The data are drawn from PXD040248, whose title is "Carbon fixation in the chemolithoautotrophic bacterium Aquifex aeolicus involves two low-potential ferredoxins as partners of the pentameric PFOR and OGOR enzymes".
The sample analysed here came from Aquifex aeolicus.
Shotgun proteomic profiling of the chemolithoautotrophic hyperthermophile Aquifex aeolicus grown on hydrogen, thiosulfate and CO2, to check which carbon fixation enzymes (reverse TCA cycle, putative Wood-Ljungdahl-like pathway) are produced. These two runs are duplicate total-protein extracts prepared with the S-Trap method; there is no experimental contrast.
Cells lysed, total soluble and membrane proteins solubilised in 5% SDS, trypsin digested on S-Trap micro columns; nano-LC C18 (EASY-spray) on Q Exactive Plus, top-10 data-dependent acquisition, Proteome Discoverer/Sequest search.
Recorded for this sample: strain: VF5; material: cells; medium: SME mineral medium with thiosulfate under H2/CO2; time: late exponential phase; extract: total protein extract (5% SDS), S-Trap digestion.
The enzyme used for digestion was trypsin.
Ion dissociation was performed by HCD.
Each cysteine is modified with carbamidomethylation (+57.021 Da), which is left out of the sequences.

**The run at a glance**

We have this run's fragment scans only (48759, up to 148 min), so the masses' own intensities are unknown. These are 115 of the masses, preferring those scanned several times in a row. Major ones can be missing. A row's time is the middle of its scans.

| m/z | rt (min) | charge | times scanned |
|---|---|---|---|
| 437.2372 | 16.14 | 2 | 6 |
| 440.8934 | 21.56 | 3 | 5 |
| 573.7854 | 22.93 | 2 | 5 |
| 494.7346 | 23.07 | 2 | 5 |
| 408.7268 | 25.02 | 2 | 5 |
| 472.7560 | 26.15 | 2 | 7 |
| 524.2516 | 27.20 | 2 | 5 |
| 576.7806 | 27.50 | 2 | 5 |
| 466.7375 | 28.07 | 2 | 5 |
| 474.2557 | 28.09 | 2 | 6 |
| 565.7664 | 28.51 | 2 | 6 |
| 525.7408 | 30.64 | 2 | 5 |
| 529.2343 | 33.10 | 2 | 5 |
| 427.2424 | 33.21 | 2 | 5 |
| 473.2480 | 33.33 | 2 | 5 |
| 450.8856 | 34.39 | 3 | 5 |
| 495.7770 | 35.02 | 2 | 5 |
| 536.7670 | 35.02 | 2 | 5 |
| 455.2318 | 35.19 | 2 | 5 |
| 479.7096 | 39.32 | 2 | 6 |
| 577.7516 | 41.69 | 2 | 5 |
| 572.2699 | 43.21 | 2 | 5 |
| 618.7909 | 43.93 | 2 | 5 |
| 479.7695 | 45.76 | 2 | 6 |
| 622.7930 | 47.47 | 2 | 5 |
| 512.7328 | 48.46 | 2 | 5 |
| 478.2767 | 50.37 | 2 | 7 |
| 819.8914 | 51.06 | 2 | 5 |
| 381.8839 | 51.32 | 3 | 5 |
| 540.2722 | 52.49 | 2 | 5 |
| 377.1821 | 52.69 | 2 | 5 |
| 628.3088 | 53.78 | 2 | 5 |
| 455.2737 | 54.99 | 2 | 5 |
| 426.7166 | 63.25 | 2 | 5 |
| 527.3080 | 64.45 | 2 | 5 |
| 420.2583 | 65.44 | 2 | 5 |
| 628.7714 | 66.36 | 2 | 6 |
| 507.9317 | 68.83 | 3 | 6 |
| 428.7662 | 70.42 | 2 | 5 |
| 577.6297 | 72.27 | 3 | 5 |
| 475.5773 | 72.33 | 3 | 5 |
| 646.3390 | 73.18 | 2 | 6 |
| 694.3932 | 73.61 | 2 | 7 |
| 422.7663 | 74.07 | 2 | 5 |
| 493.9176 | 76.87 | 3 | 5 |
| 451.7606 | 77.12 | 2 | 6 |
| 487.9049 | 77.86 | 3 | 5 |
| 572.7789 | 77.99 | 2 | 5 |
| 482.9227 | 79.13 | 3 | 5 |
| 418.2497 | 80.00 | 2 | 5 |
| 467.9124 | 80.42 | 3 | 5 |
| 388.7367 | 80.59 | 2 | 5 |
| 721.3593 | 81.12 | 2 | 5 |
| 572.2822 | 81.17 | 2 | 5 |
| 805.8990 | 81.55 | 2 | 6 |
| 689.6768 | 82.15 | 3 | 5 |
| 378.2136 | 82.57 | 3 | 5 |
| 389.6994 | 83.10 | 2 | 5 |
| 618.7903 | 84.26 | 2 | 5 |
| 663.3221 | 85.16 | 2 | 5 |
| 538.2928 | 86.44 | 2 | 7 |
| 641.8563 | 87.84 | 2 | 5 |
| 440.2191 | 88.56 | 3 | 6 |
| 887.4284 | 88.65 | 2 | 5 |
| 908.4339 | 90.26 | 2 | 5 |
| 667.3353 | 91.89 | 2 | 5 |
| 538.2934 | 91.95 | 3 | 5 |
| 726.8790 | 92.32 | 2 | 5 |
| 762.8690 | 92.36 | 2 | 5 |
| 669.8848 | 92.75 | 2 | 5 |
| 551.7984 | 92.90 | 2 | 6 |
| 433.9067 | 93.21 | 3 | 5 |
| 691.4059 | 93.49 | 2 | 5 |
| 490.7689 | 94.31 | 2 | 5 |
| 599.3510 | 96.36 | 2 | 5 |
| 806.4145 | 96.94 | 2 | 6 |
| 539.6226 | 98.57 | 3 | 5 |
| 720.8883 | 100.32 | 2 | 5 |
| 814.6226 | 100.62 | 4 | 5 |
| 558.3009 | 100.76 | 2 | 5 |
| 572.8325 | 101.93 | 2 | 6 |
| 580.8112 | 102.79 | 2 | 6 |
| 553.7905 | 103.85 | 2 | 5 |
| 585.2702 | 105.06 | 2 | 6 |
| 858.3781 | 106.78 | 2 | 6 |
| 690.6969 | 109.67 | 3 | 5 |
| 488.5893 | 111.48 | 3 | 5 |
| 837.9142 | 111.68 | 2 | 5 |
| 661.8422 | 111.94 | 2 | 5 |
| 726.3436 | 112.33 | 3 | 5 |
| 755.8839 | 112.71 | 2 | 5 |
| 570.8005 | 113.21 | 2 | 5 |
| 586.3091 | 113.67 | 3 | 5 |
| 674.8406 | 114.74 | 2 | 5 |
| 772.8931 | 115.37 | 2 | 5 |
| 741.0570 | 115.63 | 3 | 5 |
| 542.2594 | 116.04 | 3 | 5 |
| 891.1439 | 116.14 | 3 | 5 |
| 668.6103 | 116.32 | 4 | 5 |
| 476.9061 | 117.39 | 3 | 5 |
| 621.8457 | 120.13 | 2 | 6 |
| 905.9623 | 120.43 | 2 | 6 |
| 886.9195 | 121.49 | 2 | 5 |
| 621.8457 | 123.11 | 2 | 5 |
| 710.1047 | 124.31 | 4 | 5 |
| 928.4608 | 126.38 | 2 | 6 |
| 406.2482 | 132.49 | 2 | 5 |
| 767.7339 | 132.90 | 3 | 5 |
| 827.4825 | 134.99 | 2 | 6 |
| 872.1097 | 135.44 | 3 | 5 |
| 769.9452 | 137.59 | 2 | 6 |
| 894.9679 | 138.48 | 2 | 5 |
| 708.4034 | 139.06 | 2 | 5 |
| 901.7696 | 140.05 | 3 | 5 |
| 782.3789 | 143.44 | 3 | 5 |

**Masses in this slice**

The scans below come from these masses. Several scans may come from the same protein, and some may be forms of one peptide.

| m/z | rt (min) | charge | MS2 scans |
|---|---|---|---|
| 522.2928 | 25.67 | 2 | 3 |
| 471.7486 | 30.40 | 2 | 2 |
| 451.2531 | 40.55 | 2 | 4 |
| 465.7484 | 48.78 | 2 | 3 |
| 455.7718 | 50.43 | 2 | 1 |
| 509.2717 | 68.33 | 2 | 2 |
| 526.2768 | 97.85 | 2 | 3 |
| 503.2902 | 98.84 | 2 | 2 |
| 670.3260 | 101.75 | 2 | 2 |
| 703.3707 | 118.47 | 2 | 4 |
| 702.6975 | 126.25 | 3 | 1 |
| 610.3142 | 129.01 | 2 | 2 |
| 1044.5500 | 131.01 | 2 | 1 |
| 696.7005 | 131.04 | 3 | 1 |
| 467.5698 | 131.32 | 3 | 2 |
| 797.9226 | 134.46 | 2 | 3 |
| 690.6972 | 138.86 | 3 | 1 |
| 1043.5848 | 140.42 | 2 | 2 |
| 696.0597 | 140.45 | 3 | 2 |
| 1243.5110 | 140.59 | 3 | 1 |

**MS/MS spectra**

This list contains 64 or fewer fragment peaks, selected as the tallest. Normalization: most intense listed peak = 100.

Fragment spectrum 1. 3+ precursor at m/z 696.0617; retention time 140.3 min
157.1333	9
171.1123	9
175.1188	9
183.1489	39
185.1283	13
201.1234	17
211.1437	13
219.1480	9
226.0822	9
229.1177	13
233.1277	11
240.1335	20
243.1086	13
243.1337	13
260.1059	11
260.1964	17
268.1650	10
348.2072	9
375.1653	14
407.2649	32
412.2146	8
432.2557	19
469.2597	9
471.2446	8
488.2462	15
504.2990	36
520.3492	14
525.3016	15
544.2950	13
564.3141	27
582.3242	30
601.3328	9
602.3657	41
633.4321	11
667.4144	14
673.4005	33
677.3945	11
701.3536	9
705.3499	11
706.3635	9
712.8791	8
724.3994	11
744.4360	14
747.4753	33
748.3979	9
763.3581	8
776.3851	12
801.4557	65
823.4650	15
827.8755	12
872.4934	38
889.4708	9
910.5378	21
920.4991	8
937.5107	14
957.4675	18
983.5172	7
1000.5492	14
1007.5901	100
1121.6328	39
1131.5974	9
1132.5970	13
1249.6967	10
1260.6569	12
Shortlist:
1. AAPIGSGLGLQNPYNLIFIK | secure
Fragment matches:
* 240.13 = b3
* 260.20 = y2
* 268.17 = int(PIG)
* 375.17 = int(NPY)
* 407.26 = y3
* 488.25 = int(PYNL)
* 504.30 = y8 2+
* 520.35 = y4
* 525.30 = int(PIGSGL)
* 601.33 = int(PYNLI)
* 633.43 = y5
* 724.40 = b9
* 747.48 = y6
* 748.40 = int(PYNLIF)
* 910.54 = y7
* 1007.59 = y8
* 1121.63 = y9
* 1249.70 = y10

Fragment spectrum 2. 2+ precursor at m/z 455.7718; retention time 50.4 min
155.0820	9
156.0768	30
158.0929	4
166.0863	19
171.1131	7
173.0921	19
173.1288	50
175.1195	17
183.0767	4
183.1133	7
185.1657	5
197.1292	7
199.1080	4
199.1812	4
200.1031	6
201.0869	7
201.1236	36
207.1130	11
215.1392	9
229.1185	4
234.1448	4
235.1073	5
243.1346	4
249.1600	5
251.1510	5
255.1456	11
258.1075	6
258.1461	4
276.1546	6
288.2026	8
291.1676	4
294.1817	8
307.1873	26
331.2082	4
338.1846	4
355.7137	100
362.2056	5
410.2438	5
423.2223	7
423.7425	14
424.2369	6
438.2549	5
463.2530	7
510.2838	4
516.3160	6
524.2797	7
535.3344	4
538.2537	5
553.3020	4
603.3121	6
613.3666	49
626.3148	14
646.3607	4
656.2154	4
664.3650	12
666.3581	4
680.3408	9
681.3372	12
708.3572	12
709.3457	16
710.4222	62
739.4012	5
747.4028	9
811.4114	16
Shortlist:
1. TVPPEVIR | secure
Fragment matches:
* 158.09 = y1-NH3
* 173.13 = a2
* 175.12 = y1
* 183.11 = b2-H2O
* 197.13 = int(VP)
* 201.12 = b2
* 229.12 = int(EV)
* 288.20 = y2
* 294.18 = int(VPP)
* 307.19 = y5 2+
* 355.71 = y6 2+
* 516.32 = y4
* 524.28 = b5
* 613.37 = y5
* 710.42 = y6
Probably co-isolated: AEGIDFEK [z=2] - b2 201.09, b3 258.11, y2 276.15, y3 423.22, y4 538.25, y6 708.36

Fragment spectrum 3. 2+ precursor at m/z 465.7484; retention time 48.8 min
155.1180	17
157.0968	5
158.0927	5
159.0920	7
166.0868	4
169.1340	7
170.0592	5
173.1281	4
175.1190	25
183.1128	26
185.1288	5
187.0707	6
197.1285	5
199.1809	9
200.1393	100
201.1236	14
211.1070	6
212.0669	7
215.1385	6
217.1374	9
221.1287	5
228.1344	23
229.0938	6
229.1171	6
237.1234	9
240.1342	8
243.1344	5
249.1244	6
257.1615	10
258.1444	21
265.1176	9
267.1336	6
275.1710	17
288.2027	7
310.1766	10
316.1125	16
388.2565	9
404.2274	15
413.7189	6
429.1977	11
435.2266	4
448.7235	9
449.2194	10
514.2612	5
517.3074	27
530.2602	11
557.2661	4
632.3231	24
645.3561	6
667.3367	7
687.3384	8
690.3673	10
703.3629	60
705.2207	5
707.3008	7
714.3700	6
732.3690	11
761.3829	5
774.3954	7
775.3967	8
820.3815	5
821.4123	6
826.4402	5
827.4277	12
Shortlist:
1. NLADEIQK | secure
Fragment matches:
* 200.14 = a2
* 211.11 = b2-NH3
* 228.13 = b2
* 257.16 = y2-H2O
* 258.14 = y2-NH3
* 275.17 = y2
* 316.11 = int(ADE)
* 388.26 = y3
* 429.20 = int(LADE)
* 632.32 = y5
* 703.36 = y6

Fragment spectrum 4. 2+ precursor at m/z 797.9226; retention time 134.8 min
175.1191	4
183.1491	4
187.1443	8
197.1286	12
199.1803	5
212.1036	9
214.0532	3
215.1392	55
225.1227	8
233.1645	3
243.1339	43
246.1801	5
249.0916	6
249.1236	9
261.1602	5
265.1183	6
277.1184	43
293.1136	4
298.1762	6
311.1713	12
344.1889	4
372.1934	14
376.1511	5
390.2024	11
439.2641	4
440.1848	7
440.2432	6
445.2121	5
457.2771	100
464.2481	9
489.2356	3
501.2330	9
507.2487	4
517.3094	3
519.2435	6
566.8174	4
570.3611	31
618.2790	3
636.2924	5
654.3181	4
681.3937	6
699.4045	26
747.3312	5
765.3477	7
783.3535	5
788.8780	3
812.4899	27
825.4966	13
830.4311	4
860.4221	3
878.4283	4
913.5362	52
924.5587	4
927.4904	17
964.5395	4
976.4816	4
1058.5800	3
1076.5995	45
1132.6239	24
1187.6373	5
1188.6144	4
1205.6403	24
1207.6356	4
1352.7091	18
Shortlist:
1. ELFEYTLELPNVK | secure
Fragment matches:
* 212.10 = int(PN)
* 215.14 = a2
* 225.12 = b2-H2O
* 233.16 = int(LF-CO)
* 243.13 = b2
* 246.18 = y2
* 249.12 = int(FE-CO)
* 261.16 = int(LF)
* 265.12 = int(YT)
* 277.12 = int(FE)
* 293.11 = int(EY)
* 311.17 = int(PNV)
* 372.19 = b3-H2O
* 390.20 = b3
* 439.26 = y4-H2O
* 440.18 = int(FEY)
* 457.28 = y4
* 501.23 = b4-H2O
* 507.25 = int(EYTL)
* 519.24 = b4
* 570.36 = y5
* 681.39 = y6-H2O
* 699.40 = y6
* 765.35 = b6-H2O
* 783.35 = b6
* 812.49 = y7
* 878.43 = b7-H2O
* 913.54 = y8
* 1058.58 = y9-H2O
* 1076.60 = y9
* 1187.64 = y10-H2O
* 1188.61 = y10-NH3
* 1205.64 = y10
* 1352.71 = y11

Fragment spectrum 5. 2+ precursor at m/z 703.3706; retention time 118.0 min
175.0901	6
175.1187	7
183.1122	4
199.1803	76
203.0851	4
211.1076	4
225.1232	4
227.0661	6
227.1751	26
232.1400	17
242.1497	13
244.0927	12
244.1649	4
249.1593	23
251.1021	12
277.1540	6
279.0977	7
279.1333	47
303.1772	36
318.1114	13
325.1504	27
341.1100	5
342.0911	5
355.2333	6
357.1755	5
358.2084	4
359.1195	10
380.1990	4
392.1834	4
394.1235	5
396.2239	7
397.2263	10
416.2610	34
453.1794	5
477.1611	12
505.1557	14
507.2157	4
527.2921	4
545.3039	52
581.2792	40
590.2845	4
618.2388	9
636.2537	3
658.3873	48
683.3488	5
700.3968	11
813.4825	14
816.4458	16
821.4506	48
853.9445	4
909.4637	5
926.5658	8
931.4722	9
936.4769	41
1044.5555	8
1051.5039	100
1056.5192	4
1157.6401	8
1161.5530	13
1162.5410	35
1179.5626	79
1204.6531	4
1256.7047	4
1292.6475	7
Shortlist:
1. LLQDDYLEIAGR | secure
Fragment matches:
* 175.12 = y1
* 199.18 = a2
* 227.18 = b2
* 232.14 = y2
* 242.15 = int(LQ)
* 244.09 = int(QD)
* 251.10 = int(DY-CO)
* 279.10 = int(DY)
* 303.18 = y3
* 355.23 = b3
* 357.18 = int(LQD)
* 359.12 = int(QDD)
* 392.18 = int(DYL)
* 394.12 = int(DDY)
* 416.26 = y4
* 527.29 = y5-H2O
* 545.30 = y5
* 581.28 = y10-H2O 2+
* 590.28 = y10 2+
* 658.39 = y6
* 821.45 = y7
* 936.48 = y8
* 1051.50 = y9
* 1161.55 = y10-H2O
* 1162.54 = y10-NH3
* 1179.56 = y10
* 1292.65 = y11
Probably co-isolated: YIQGYTEVLIDPDKESLK [z=3] - b2 277.15, y7 816.45, y8 931.47, y9 1044.56, y10 1157.64, y11 1256.70

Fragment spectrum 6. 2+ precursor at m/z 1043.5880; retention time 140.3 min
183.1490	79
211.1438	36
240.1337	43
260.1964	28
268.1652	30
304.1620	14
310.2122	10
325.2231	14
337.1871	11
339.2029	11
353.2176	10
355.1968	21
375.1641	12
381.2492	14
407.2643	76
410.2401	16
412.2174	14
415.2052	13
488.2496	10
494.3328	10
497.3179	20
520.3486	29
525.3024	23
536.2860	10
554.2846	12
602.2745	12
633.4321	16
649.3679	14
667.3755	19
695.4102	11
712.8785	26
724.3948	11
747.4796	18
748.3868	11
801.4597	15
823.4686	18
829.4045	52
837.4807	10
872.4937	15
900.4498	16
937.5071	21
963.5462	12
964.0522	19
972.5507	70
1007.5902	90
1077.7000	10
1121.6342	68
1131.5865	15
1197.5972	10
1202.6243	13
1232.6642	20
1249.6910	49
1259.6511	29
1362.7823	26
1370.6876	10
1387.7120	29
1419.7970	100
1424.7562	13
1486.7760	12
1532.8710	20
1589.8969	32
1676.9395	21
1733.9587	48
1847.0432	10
Same neutral mass as scan 1, at another charge and at about the same time. Recurring here: scan 1's y2, y3, y4, y5, y6, y8, y9 and y10.
Shortlist:
1. AAPIGSGLGLQNPYNLIFIK | secure
Fragment matches:
* 183.15 = int(PI-CO)
* 211.14 = int(PI)
* 240.13 = b3
* 260.20 = y2
* 268.17 = int(PIG)
* 325.22 = a4
* 339.20 = int(APIG)
* 353.22 = b4
* 355.20 = int(PIGS)
* 375.16 = int(NPY)
* 407.26 = y3
* 410.24 = b5
* 412.22 = int(PIGSG)
* 488.25 = int(PYNL)
* 520.35 = y4
* 525.30 = int(PIGSGL)
* 536.29 = b7-H2O
* 633.43 = y5
* 649.37 = b8-H2O
* 667.38 = b8
* 724.39 = b9
* 747.48 = y6
* 837.48 = b10
* 963.55 = y18-H2O 2+
* 964.05 = y18-H2O 2+ isotope
* 972.55 = y18 2+
* 1007.59 = y8
* 1121.63 = y9
* 1232.66 = y10-NH3
* 1249.69 = y10
* 1362.78 = y11
* 1419.80 = y12
* 1532.87 = y13
* 1589.90 = y14
* 1676.94 = y15
* 1733.96 = y16
* 1847.04 = y17

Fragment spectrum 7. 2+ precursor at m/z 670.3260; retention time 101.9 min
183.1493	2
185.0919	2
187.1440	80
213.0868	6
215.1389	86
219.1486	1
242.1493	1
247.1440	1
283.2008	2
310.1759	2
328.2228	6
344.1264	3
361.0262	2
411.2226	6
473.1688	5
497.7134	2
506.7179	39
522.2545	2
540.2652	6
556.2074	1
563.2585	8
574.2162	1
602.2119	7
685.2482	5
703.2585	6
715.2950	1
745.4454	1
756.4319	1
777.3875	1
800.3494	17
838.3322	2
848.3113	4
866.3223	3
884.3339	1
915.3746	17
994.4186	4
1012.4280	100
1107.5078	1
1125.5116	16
Shortlist:
1. TLLPDMEETYK | secure
Fragment matches:
* 185.09 = int(PD-CO)
* 187.14 = a2
* 213.09 = int(PD)
* 215.14 = b2
* 310.18 = y2
* 328.22 = b3
* 344.13 = int(PDM)
* 411.22 = y3
* 473.17 = int(PDME)
* 497.71 = y8-H2O 2+
* 506.72 = y8 2+
* 522.25 = y4-H2O
* 540.27 = y4
* 563.26 = y9 2+
* 602.21 = int(PDMEE)
* 703.26 = int(PDMEET)
* 800.35 = y6
* 915.37 = y7
* 994.42 = y8-H2O
* 1012.43 = y8
* 1107.51 = y9-H2O
* 1125.51 = y9

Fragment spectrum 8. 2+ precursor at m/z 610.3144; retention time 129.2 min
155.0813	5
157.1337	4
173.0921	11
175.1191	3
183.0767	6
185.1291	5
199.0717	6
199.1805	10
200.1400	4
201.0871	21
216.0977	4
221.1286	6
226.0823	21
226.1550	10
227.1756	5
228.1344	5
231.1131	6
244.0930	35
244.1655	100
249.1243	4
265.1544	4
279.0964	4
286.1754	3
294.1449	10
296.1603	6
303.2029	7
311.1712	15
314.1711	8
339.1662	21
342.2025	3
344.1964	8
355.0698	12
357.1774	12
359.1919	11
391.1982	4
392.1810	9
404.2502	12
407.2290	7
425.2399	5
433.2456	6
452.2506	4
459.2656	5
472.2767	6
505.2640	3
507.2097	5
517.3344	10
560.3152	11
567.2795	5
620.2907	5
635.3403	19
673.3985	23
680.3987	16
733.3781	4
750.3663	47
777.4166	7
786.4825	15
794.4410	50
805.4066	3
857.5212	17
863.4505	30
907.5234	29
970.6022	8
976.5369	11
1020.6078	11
Shortlist:
1. ENLLDYIDPK | secure
Fragment matches:
* 199.18 = int(LL-CO)
* 200.14 = int(NL-CO)
* 216.10 = a2
* 226.08 = b2-H2O
* 226.16 = y2-H2O
* 227.18 = int(LL)
* 228.13 = int(NL)
* 244.09 = b2
* 244.17 = y2
* 279.10 = int(DY)
* 339.17 = b3-H2O
* 342.20 = int(LLD)
* 357.18 = b3
* 359.19 = y3
* 392.18 = int(LDY)
* 452.25 = b4-H2O
* 472.28 = y4
* 505.26 = int(LLDY)
* 507.21 = int(DYID)
* 567.28 = b5-H2O
* 635.34 = y5
* 750.37 = y6
* 863.45 = y7
* 976.54 = y8
Probably co-isolated: FTLAILTVQGR [z=2] - y1 175.12, b2 249.12, b4 433.25, y4 459.27, y5 560.32, y6 673.40, y7 786.48, y8 857.52, y9 970.60

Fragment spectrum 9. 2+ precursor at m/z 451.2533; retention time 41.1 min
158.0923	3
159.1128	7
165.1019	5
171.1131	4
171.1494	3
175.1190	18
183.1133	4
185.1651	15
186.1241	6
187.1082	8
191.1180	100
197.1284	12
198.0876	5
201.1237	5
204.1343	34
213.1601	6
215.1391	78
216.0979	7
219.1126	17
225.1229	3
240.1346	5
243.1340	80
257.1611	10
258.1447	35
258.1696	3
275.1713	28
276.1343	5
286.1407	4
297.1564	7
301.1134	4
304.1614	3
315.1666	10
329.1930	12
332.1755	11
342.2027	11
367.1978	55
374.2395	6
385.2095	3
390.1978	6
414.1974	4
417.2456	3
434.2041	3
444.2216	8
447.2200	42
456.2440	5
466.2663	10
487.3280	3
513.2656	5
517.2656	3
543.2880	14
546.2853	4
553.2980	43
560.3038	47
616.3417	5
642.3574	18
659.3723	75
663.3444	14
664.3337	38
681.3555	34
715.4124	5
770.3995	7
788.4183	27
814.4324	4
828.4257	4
Shortlist:
1. LEVIGDQK | secure
Fragment matches:
* 171.11 = int(IG)
* 185.17 = int(VI-CO)
* 213.16 = int(VI)
* 215.14 = a2
* 225.12 = b2-H2O
* 243.13 = b2
* 257.16 = y2-H2O
* 258.14 = y2-NH3
* 275.17 = y2
* 286.14 = int(IGD)
* 301.11 = int(GDQ)
* 342.20 = b3
* 385.21 = int(VIGD)
* 390.20 = y3
* 414.20 = int(IGDQ)
* 447.22 = y4
* 560.30 = y5
* 659.37 = y6
* 770.40 = y7-H2O
* 788.42 = y7

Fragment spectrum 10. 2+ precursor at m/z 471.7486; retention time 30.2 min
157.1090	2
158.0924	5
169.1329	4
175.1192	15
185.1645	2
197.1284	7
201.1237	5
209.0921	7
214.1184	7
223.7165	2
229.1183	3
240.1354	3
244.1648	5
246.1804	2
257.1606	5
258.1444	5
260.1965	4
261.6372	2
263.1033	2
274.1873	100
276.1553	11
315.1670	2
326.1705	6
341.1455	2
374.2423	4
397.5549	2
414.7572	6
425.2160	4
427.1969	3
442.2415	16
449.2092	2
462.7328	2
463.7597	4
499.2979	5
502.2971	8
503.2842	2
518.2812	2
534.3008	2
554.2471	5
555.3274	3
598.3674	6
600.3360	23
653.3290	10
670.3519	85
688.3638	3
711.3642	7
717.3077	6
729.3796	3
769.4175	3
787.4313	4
Shortlist:
1. GGVEPENLK | probable
Fragment matches:
* 214.12 = b3
* 260.20 = y2
* 374.24 = y3
* 503.28 = y4
* 600.34 = y5
* 711.36 = y6-H2O
* 729.38 = y6
Probably co-isolated: RVADIDVR [z=2] - y1 175.12, y2 274.19, b4 442.24, y4 502.30, b5 555.33, b6 670.35, y6 688.36, b7 769.42, y7 787.43

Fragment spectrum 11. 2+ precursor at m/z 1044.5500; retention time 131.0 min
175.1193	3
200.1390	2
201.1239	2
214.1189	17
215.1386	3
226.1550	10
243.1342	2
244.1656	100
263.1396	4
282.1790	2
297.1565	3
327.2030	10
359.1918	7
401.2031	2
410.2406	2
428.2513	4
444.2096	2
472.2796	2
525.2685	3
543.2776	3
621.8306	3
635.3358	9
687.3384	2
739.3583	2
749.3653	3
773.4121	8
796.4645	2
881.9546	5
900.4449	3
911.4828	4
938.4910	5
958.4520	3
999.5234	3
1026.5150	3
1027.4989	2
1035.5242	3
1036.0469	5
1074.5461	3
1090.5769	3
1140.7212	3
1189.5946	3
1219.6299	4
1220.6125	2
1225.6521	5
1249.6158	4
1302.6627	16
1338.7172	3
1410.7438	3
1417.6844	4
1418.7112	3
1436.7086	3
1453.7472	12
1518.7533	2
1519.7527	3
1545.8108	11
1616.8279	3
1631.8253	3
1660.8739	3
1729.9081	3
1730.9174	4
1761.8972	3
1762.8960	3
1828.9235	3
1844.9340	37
Compared with scan 8, this peptide measures about 868.47 Da heavier. The peaks in common include scan 8's y2, y3, y4 and y5. Moved by the same mass: scan 8's b3 to 1225.65 (b11 here).
Shortlist:
1. VNITDPTKENLLDYIDPK | secure
Fragment matches:
* 214.12 = b2
* 215.14 = int(IT)
* 226.16 = y2-H2O
* 244.17 = y2
* 327.20 = b3
* 359.19 = y3
* 410.24 = b4-H2O
* 428.25 = b4
* 444.21 = int(NITD)
* 472.28 = y4
* 525.27 = b5-H2O
* 543.28 = b5
* 635.34 = y5
* 773.41 = y13 2+
* 1035.52 = p-H2O 2+
* 1036.05 = p-NH3 2+
* 1090.58 = y9
* 1219.63 = y10
* 1225.65 = b11
* 1338.72 = b12
* 1436.71 = b13-NH3
* 1453.75 = b13
* 1545.81 = y13
* 1616.83 = b14
* 1660.87 = y14
* 1729.91 = b15
* 1730.92 = b15 isotope
* 1761.90 = y15
* 1762.90 = y15 isotope
* 1844.93 = b16

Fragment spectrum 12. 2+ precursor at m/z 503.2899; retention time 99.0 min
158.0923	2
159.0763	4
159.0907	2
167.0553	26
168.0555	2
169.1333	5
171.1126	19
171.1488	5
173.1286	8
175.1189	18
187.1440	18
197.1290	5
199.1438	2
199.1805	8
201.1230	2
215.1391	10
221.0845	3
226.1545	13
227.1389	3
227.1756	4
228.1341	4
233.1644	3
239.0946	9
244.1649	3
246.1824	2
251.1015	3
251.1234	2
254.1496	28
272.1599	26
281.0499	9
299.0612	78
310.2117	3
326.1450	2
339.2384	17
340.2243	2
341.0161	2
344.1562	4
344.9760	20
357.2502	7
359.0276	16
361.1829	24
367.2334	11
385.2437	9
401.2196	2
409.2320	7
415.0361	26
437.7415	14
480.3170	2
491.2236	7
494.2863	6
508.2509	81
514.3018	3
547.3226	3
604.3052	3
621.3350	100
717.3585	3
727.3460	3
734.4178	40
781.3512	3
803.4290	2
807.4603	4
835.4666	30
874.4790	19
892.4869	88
Shortlist:
1. IGTLLFGER | secure
Fragment matches:
* 158.09 = y1-NH3
* 159.08 = int(GT)
* 171.11 = b2
* 175.12 = y1
* 187.14 = int(TL-CO)
* 197.13 = int(TL-H2O)
* 199.18 = int(LL-CO)
* 215.14 = int(TL)
* 227.18 = int(LL)
* 244.16 = a3
* 254.15 = b3-H2O
* 272.16 = b3
* 344.16 = y3-NH3
* 357.25 = a4
* 361.18 = y3
* 367.23 = b4-H2O
* 385.24 = b4
* 409.23 = y7-H2O 2+
* 437.74 = y8-H2O 2+
* 480.32 = b5-H2O
* 491.22 = y4-NH3
* 494.29 = p-H2O 2+
* 508.25 = y4
* 604.31 = y5-NH3
* 621.34 = y5
* 734.42 = y6
* 835.47 = y7
* 874.48 = y8-H2O
* 892.49 = y8

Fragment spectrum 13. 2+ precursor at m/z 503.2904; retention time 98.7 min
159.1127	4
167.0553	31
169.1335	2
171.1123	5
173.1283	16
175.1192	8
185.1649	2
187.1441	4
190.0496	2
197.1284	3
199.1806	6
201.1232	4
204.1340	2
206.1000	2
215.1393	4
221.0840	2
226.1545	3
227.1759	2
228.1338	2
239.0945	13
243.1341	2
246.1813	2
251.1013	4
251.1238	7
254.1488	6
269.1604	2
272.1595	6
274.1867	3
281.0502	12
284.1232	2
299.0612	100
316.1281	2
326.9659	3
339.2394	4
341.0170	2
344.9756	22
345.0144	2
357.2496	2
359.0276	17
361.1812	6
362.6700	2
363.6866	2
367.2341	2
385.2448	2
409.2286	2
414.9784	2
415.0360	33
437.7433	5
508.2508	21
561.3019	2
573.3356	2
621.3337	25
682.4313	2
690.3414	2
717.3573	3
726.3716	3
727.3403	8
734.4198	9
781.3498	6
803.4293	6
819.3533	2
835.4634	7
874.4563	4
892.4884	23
Same precursor as scan 12 and at about the same time. The peaks in common include scan 12's b4, y1, y3, y4, y5, y6, y7 and y8.
Shortlist:
1. IGTLLFGER | secure
Fragment matches:
* 171.11 = b2
* 175.12 = y1
* 254.15 = b3-H2O
* 272.16 = b3
* 357.25 = a4
* 361.18 = y3
* 367.23 = b4-H2O
* 385.24 = b4
* 409.23 = y7-H2O 2+
* 437.74 = y8-H2O 2+
* 508.25 = y4
* 621.33 = y5
* 734.42 = y6
* 835.46 = y7
* 892.49 = y8

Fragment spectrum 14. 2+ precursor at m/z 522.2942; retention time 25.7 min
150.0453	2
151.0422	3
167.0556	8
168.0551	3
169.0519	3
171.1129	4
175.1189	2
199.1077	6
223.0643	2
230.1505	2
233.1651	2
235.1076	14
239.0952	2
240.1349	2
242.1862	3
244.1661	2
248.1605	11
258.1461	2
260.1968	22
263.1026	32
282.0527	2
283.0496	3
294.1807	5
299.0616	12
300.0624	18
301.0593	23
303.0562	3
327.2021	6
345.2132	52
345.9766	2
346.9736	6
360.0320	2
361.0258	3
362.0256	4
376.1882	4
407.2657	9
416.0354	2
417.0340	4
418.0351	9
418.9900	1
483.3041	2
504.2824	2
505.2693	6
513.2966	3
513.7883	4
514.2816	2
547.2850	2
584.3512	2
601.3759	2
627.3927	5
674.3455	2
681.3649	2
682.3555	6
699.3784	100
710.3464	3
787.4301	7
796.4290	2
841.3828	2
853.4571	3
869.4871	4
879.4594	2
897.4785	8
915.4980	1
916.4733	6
Shortlist:
1. RVNITDPTK | secure
Fragment matches:
* 171.11 = int(PT-CO)
* 199.11 = int(PT)
* 230.15 = y2-H2O
* 248.16 = y2
* 327.20 = y3-H2O
* 345.21 = y3
* 483.30 = b4
* 584.35 = b5
* 681.36 = b6-H2O
* 682.36 = b6-NH3
* 699.38 = b6
* 796.43 = b7
* 869.49 = a8
* 897.48 = b8

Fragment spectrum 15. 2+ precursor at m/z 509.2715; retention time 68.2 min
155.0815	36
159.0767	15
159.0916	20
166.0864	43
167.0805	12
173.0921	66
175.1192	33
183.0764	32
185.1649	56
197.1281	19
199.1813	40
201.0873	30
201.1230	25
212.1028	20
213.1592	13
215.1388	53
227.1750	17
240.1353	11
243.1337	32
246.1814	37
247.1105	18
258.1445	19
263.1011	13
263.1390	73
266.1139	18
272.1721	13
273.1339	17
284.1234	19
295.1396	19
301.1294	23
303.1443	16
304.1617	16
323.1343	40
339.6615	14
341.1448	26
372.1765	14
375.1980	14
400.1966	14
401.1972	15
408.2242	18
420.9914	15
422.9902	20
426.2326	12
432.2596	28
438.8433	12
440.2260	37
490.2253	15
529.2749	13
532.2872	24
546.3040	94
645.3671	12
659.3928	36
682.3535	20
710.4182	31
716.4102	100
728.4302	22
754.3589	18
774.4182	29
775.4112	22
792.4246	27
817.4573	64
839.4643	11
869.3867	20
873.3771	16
Shortlist:
1. EATGINWVK | secure
Fragment matches:
* 159.09 = W immonium
* 173.09 = a2
* 183.08 = b2-H2O
* 201.09 = b2
* 246.18 = y2
* 284.12 = b3-H2O
* 341.14 = b4-H2O
* 400.20 = int(NWV)
* 432.26 = y3
* 529.27 = y4-NH3
* 546.30 = y4
* 659.39 = y5
* 716.41 = y6
* 754.36 = b7-H2O
* 817.46 = y7

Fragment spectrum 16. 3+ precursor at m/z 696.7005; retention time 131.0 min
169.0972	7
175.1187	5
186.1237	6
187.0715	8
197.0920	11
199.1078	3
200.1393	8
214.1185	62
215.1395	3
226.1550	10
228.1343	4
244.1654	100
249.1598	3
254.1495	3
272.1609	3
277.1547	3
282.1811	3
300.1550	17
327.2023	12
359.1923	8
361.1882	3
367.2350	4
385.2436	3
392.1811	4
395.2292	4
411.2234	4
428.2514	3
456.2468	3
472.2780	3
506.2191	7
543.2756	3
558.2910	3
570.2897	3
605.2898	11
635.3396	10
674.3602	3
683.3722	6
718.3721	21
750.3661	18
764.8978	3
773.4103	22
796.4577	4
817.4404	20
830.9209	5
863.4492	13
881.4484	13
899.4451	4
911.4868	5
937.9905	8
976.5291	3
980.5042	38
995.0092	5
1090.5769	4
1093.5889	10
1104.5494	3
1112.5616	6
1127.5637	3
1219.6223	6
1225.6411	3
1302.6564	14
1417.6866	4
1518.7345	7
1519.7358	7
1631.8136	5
Same neutral mass as scan 11, at another charge and at about the same time. Recurring here: scan 11's b11, y2, y3, y4, y5, y9, y10 and y13 2+.
Shortlist:
1. VNITDPTKENLLDYIDPK | secure
Fragment matches:
* 186.12 = a2
* 197.09 = b2-NH3
* 199.11 = int(PT)
* 200.14 = int(NI-CO)
* 214.12 = b2
* 215.14 = int(IT)
* 226.16 = y2-H2O
* 228.13 = int(NI)
* 244.17 = y2
* 249.16 = int(YI-CO)
* 277.15 = int(YI)
* 327.20 = b3
* 359.19 = y3
* 392.18 = int(LDY)
* 411.22 = b4-NH3
* 428.25 = b4
* 456.25 = int(PTKE)
* 472.28 = y4
* 543.28 = b5
* 570.29 = int(PTKEN)
* 635.34 = y5
* 674.36 = y11 2+
* 683.37 = int(PTKENL)
* 718.37 = b13-H2O 2+
* 750.37 = y6
* 764.90 = y13-NH3 2+
* 773.41 = y13 2+
* 830.92 = y14 2+
* 863.45 = y7
* 881.45 = y15 2+
* 937.99 = y16 2+
* 976.53 = y8
* 980.50 = b9-H2O
* 995.01 = y17 2+
* 1090.58 = y9
* 1112.56 = b10
* 1219.62 = y10
* 1225.64 = b11
Probably co-isolated: EGLIYVIVSEDR [z=2] - y1 175.12, b2 187.07, b3 300.16, y4 506.22, y5 605.29, y7 817.44, y9 1093.59

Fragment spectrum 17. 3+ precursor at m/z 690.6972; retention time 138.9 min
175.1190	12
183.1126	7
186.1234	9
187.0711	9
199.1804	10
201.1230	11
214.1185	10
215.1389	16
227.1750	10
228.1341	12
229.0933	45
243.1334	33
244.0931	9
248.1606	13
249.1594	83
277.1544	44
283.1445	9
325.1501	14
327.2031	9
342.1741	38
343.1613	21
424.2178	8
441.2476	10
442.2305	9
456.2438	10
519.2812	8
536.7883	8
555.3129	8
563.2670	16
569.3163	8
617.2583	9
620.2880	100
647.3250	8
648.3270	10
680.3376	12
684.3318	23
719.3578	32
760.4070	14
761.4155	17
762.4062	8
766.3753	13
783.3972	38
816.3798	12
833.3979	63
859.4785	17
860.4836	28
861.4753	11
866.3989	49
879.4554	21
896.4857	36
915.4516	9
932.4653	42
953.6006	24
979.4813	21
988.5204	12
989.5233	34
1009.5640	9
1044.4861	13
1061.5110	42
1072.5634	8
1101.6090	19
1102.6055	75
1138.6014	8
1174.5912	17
Shortlist:
1. NNIVQDVLIEVNVGGEETK | secure
Fragment matches:
* 186.12 = int(VN-CO)
* 187.07 = int(GE)
* 199.18 = int(LI-CO)
* 214.12 = int(VN)
* 215.14 = int(IE-CO)
* 227.18 = int(LI)
* 228.13 = int(NI)
* 229.09 = b2
* 243.13 = int(IE)
* 244.09 = int(QD)
* 248.16 = y2
* 325.15 = b3-NH3
* 327.20 = int(NIV)
* 342.17 = b3
* 343.16 = int(VQD)
* 424.22 = b4-NH3
* 441.25 = b4
* 442.23 = int(VQDV)
* 456.24 = int(IVQD)
* 563.27 = y5
* 620.29 = y6
* 684.33 = b6
* 719.36 = y7
* 766.38 = b7-NH3
* 783.40 = b7
* 816.38 = y8-NH3
* 833.40 = y8
* 879.46 = b8-NH3
* 896.49 = b8
* 915.45 = y9-NH3
* 932.47 = y9
* 1009.56 = b9
* 1044.49 = y10-NH3
* 1061.51 = y10
* 1138.60 = b10
* 1174.59 = y11

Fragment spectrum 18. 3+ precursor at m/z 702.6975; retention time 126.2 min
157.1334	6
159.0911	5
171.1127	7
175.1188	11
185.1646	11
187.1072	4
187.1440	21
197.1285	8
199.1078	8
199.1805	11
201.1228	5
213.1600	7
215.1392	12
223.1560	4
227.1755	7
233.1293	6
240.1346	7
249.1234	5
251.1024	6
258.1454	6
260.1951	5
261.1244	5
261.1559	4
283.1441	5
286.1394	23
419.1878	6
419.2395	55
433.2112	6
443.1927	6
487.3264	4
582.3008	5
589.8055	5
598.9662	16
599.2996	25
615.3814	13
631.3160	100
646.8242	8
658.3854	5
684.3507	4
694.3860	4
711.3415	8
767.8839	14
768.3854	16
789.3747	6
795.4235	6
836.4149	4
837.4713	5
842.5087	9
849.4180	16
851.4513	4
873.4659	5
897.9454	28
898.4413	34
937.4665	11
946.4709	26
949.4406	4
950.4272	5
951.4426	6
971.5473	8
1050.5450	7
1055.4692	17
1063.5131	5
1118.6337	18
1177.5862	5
Shortlist:
1. TIPPYLENPEDVRPYFR | probable
Fragment matches:
* 175.12 = y1
* 187.14 = a2
* 197.13 = b2-H2O
* 215.14 = b2
* 283.14 = y4-NH3 2+
* 419.24 = y6 2+
* 582.30 = y4
* 589.81 = y9 2+
* 598.97 = y14 3+
* 599.30 = y14 3+ isotope
* 631.32 = y15 3+
* 646.82 = y10 2+
* 711.34 = y11 2+
* 767.88 = y12 2+
* 768.39 = y12 2+ isotope
* 837.47 = y6
* 849.42 = y13 2+
* 897.95 = y14 2+
* 898.44 = y14 2+ isotope
* 937.47 = y15-H2O 2+
* 946.47 = y15 2+

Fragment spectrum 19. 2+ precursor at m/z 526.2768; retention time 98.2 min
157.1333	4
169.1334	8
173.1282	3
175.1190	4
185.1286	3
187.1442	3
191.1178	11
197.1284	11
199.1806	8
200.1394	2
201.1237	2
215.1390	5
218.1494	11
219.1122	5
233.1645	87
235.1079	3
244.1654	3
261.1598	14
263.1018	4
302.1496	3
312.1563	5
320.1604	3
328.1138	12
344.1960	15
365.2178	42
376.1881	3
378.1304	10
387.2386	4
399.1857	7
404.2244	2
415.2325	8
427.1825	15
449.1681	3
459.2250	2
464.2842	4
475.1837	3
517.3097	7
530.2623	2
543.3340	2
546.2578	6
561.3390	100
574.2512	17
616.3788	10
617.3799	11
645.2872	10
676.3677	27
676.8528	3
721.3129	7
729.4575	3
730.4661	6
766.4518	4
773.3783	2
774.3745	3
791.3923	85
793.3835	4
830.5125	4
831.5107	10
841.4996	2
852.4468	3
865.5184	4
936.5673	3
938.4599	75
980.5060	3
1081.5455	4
Shortlist:
1. IFDDPVFAK | secure
Fragment matches:
* 169.13 = int(PV-CO)
* 191.12 = int(FA-CO)
* 197.13 = int(PV)
* 200.14 = y2-H2O
* 201.12 = y2-NH3
* 218.15 = y2
* 219.11 = int(FA)
* 233.16 = a2
* 235.11 = int(FD-CO)
* 261.16 = b2
* 263.10 = int(FD)
* 312.16 = int(DPV)
* 328.11 = int(DDP)
* 344.20 = int(PVF)
* 365.22 = y3
* 376.19 = b3
* 378.13 = int(FDD)
* 415.23 = int(PVFA)
* 427.18 = int(DDPV)
* 459.23 = int(DPVF)
* 464.28 = y4
* 475.18 = int(FDDP)
* 561.34 = y5
* 676.37 = y6
* 773.38 = y7-H2O
* 791.39 = y7
* 938.46 = y8

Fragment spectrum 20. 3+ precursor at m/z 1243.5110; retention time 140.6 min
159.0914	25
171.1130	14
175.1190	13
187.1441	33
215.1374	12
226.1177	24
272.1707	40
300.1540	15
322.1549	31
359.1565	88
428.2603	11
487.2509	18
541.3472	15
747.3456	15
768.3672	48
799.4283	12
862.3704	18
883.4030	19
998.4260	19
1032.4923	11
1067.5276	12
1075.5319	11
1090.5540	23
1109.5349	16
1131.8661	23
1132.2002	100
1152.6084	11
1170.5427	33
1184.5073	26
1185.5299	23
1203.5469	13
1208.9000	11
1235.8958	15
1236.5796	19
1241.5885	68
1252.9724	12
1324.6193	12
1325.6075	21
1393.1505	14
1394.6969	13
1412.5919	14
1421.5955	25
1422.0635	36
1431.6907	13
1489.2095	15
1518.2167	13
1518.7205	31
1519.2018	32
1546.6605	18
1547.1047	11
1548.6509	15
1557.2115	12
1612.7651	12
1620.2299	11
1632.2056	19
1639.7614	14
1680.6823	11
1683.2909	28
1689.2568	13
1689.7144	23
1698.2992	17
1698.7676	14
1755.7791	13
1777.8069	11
Shortlist: no confident match

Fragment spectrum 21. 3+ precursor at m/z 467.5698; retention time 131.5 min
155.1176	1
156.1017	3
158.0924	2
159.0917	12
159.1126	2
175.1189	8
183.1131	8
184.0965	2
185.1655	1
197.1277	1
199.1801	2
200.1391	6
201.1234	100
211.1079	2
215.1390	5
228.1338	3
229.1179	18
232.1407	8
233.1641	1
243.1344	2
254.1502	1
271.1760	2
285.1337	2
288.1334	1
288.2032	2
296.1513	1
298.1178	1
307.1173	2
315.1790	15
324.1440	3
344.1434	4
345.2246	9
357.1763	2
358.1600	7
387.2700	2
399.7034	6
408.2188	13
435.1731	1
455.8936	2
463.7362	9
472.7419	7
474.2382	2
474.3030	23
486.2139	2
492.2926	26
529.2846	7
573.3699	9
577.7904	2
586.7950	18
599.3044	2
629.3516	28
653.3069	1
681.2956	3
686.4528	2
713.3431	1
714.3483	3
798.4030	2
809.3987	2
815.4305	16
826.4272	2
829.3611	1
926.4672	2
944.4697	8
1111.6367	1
Shortlist:
1. DLDLEWHFIGR | secure
Fragment matches:
* 158.09 = y1-NH3
* 159.09 = W immonium
* 175.12 = y1
* 201.12 = a2
* 211.11 = b2-H2O
* 215.14 = int(LE-CO)
* 229.12 = b2
* 232.14 = y2
* 243.13 = int(LE)
* 285.13 = int(HF)
* 296.15 = int(WH-CO)
* 315.18 = y5 2+
* 324.14 = int(WH)
* 344.14 = b3
* 345.22 = y3
* 358.16 = int(DLE)
* 399.70 = y6-NH3 2+
* 408.22 = y6 2+
* 463.74 = y7-H2O 2+
* 472.74 = y7 2+
* 492.29 = y4
* 529.28 = y8 2+
* 577.79 = y9-H2O 2+
* 586.80 = y9 2+
* 629.35 = y5
* 798.40 = y6-NH3
* 815.43 = y6
* 926.47 = y7-H2O
* 944.47 = y7

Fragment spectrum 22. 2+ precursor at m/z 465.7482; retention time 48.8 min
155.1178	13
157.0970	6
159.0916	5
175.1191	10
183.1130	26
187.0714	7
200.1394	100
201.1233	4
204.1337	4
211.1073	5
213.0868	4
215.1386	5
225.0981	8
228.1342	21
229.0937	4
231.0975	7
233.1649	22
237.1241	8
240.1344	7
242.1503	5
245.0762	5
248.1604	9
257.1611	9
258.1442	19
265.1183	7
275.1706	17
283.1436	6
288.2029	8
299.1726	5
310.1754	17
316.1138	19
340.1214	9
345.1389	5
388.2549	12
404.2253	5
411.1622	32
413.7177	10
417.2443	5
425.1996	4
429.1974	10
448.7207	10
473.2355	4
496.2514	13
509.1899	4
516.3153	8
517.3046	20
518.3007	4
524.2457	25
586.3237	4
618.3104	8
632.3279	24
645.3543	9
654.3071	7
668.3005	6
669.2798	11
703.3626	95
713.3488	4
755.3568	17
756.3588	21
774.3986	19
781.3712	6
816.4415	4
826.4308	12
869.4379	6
Same precursor as scan 3 and at about the same time. Recurring here: scan 3's b2, y2, y3, y5 and y6.
Shortlist:
1. NLADEIQK | secure
Fragment matches:
* 200.14 = a2
* 211.11 = b2-NH3
* 228.13 = b2
* 257.16 = y2-H2O
* 258.14 = y2-NH3
* 275.17 = y2
* 299.17 = b3
* 316.11 = int(ADE)
* 388.25 = y3
* 429.20 = int(LADE)
* 517.30 = y4
* 632.33 = y5
* 703.36 = y6
* 816.44 = y7
Probably co-isolated: GVEEVEIR [z=2] - b2 157.10, y1 175.12, y2 288.20, y3 417.24, y4 516.32, y5 645.35, y6 774.40

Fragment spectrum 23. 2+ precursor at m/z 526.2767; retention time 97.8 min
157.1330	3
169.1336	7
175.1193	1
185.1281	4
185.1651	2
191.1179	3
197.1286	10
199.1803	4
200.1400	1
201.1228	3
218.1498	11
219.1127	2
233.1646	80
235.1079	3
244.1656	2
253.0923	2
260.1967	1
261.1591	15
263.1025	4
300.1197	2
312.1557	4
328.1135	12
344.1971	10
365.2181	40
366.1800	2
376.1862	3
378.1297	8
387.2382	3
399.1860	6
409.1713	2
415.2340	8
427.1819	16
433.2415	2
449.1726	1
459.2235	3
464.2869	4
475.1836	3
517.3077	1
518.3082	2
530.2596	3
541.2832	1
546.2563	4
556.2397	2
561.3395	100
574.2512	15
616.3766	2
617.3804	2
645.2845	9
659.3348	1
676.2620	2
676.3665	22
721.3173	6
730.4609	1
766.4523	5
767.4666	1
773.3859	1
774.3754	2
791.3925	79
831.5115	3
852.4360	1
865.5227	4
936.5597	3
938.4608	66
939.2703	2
Same precursor as scan 19 and at about the same time. The peaks in common include scan 19's b3, y2, y3, y4, y5, y6, y7 and y8.
Shortlist:
1. IFDDPVFAK | secure
Fragment matches:
* 169.13 = int(PV-CO)
* 191.12 = int(FA-CO)
* 197.13 = int(PV)
* 200.14 = y2-H2O
* 201.12 = y2-NH3
* 218.15 = y2
* 219.11 = int(FA)
* 233.16 = a2
* 235.11 = int(FD-CO)
* 261.16 = b2
* 263.10 = int(FD)
* 312.16 = int(DPV)
* 328.11 = int(DDP)
* 344.20 = int(PVF)
* 365.22 = y3
* 376.19 = b3
* 378.13 = int(FDD)
* 415.23 = int(PVFA)
* 427.18 = int(DDPV)
* 459.22 = int(DPVF)
* 464.29 = y4
* 475.18 = int(FDDP)
* 561.34 = y5
* 659.33 = y6-NH3
* 676.37 = y6
* 773.39 = y7-H2O
* 791.39 = y7
* 938.46 = y8

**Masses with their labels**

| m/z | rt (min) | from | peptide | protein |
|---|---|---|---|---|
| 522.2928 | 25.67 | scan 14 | RVNITDPTK | thiG |
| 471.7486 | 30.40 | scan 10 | GGVEPENLK | aq_274 |
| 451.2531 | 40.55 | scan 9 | LEVIGDQK | thiG |
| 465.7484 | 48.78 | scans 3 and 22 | NLADEIQK | aq_274 |
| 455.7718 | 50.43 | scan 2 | TVPPEVIR | aq_274 |
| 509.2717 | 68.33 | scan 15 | EATGINWVK | thiG |
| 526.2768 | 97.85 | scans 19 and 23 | IFDDPVFAK | thiG |
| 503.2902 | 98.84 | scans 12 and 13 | IGTLLFGER | aq_274 |
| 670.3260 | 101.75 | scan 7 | TLLPDMEETYK | thiG |
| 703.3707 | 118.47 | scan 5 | LLQDDYLEIAGR | thiG |
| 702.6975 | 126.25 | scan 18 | TIPPYLENPEDVRPYFR | aq_274 |
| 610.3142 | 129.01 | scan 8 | ENLLDYIDPK | thiG |
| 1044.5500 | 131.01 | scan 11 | VNITDPTKENLLDYIDPK | thiG |
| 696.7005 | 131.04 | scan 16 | VNITDPTKENLLDYIDPK | thiG |
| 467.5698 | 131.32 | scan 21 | DLDLEWHFIGR | aq_274 |
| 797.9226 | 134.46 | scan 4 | ELFEYTLELPNVK | aq_274 |
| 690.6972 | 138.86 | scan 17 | NNIVQDVLIEVNVGGEETK | aq_274 |
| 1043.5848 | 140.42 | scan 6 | AAPIGSGLGLQNPYNLIFIK | thiG |
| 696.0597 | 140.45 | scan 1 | AAPIGSGLGLQNPYNLIFIK | thiG |
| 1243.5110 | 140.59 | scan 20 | unlabelled | - |

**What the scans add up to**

- Scans 1, 5, 6, 7, 8, 9, 11, 14, 15, 16, 19 and 23: 9 peptides of Thiazole synthase (thiG, O67926). These scans cover residues 7-18, 55-73, 99-126, 142-150 and 164-183 of its 267 residues.
- Scans 2, 3, 4, 10, 12, 13, 17, 18, 21 and 22: 8 peptides of Pyridoxal phosphate homeostasis protein (aq_274, O66631). These scans cover residues 36-43, 70-80, 103-110, 115-155, 161-177 and 218-226 of its 228 residues.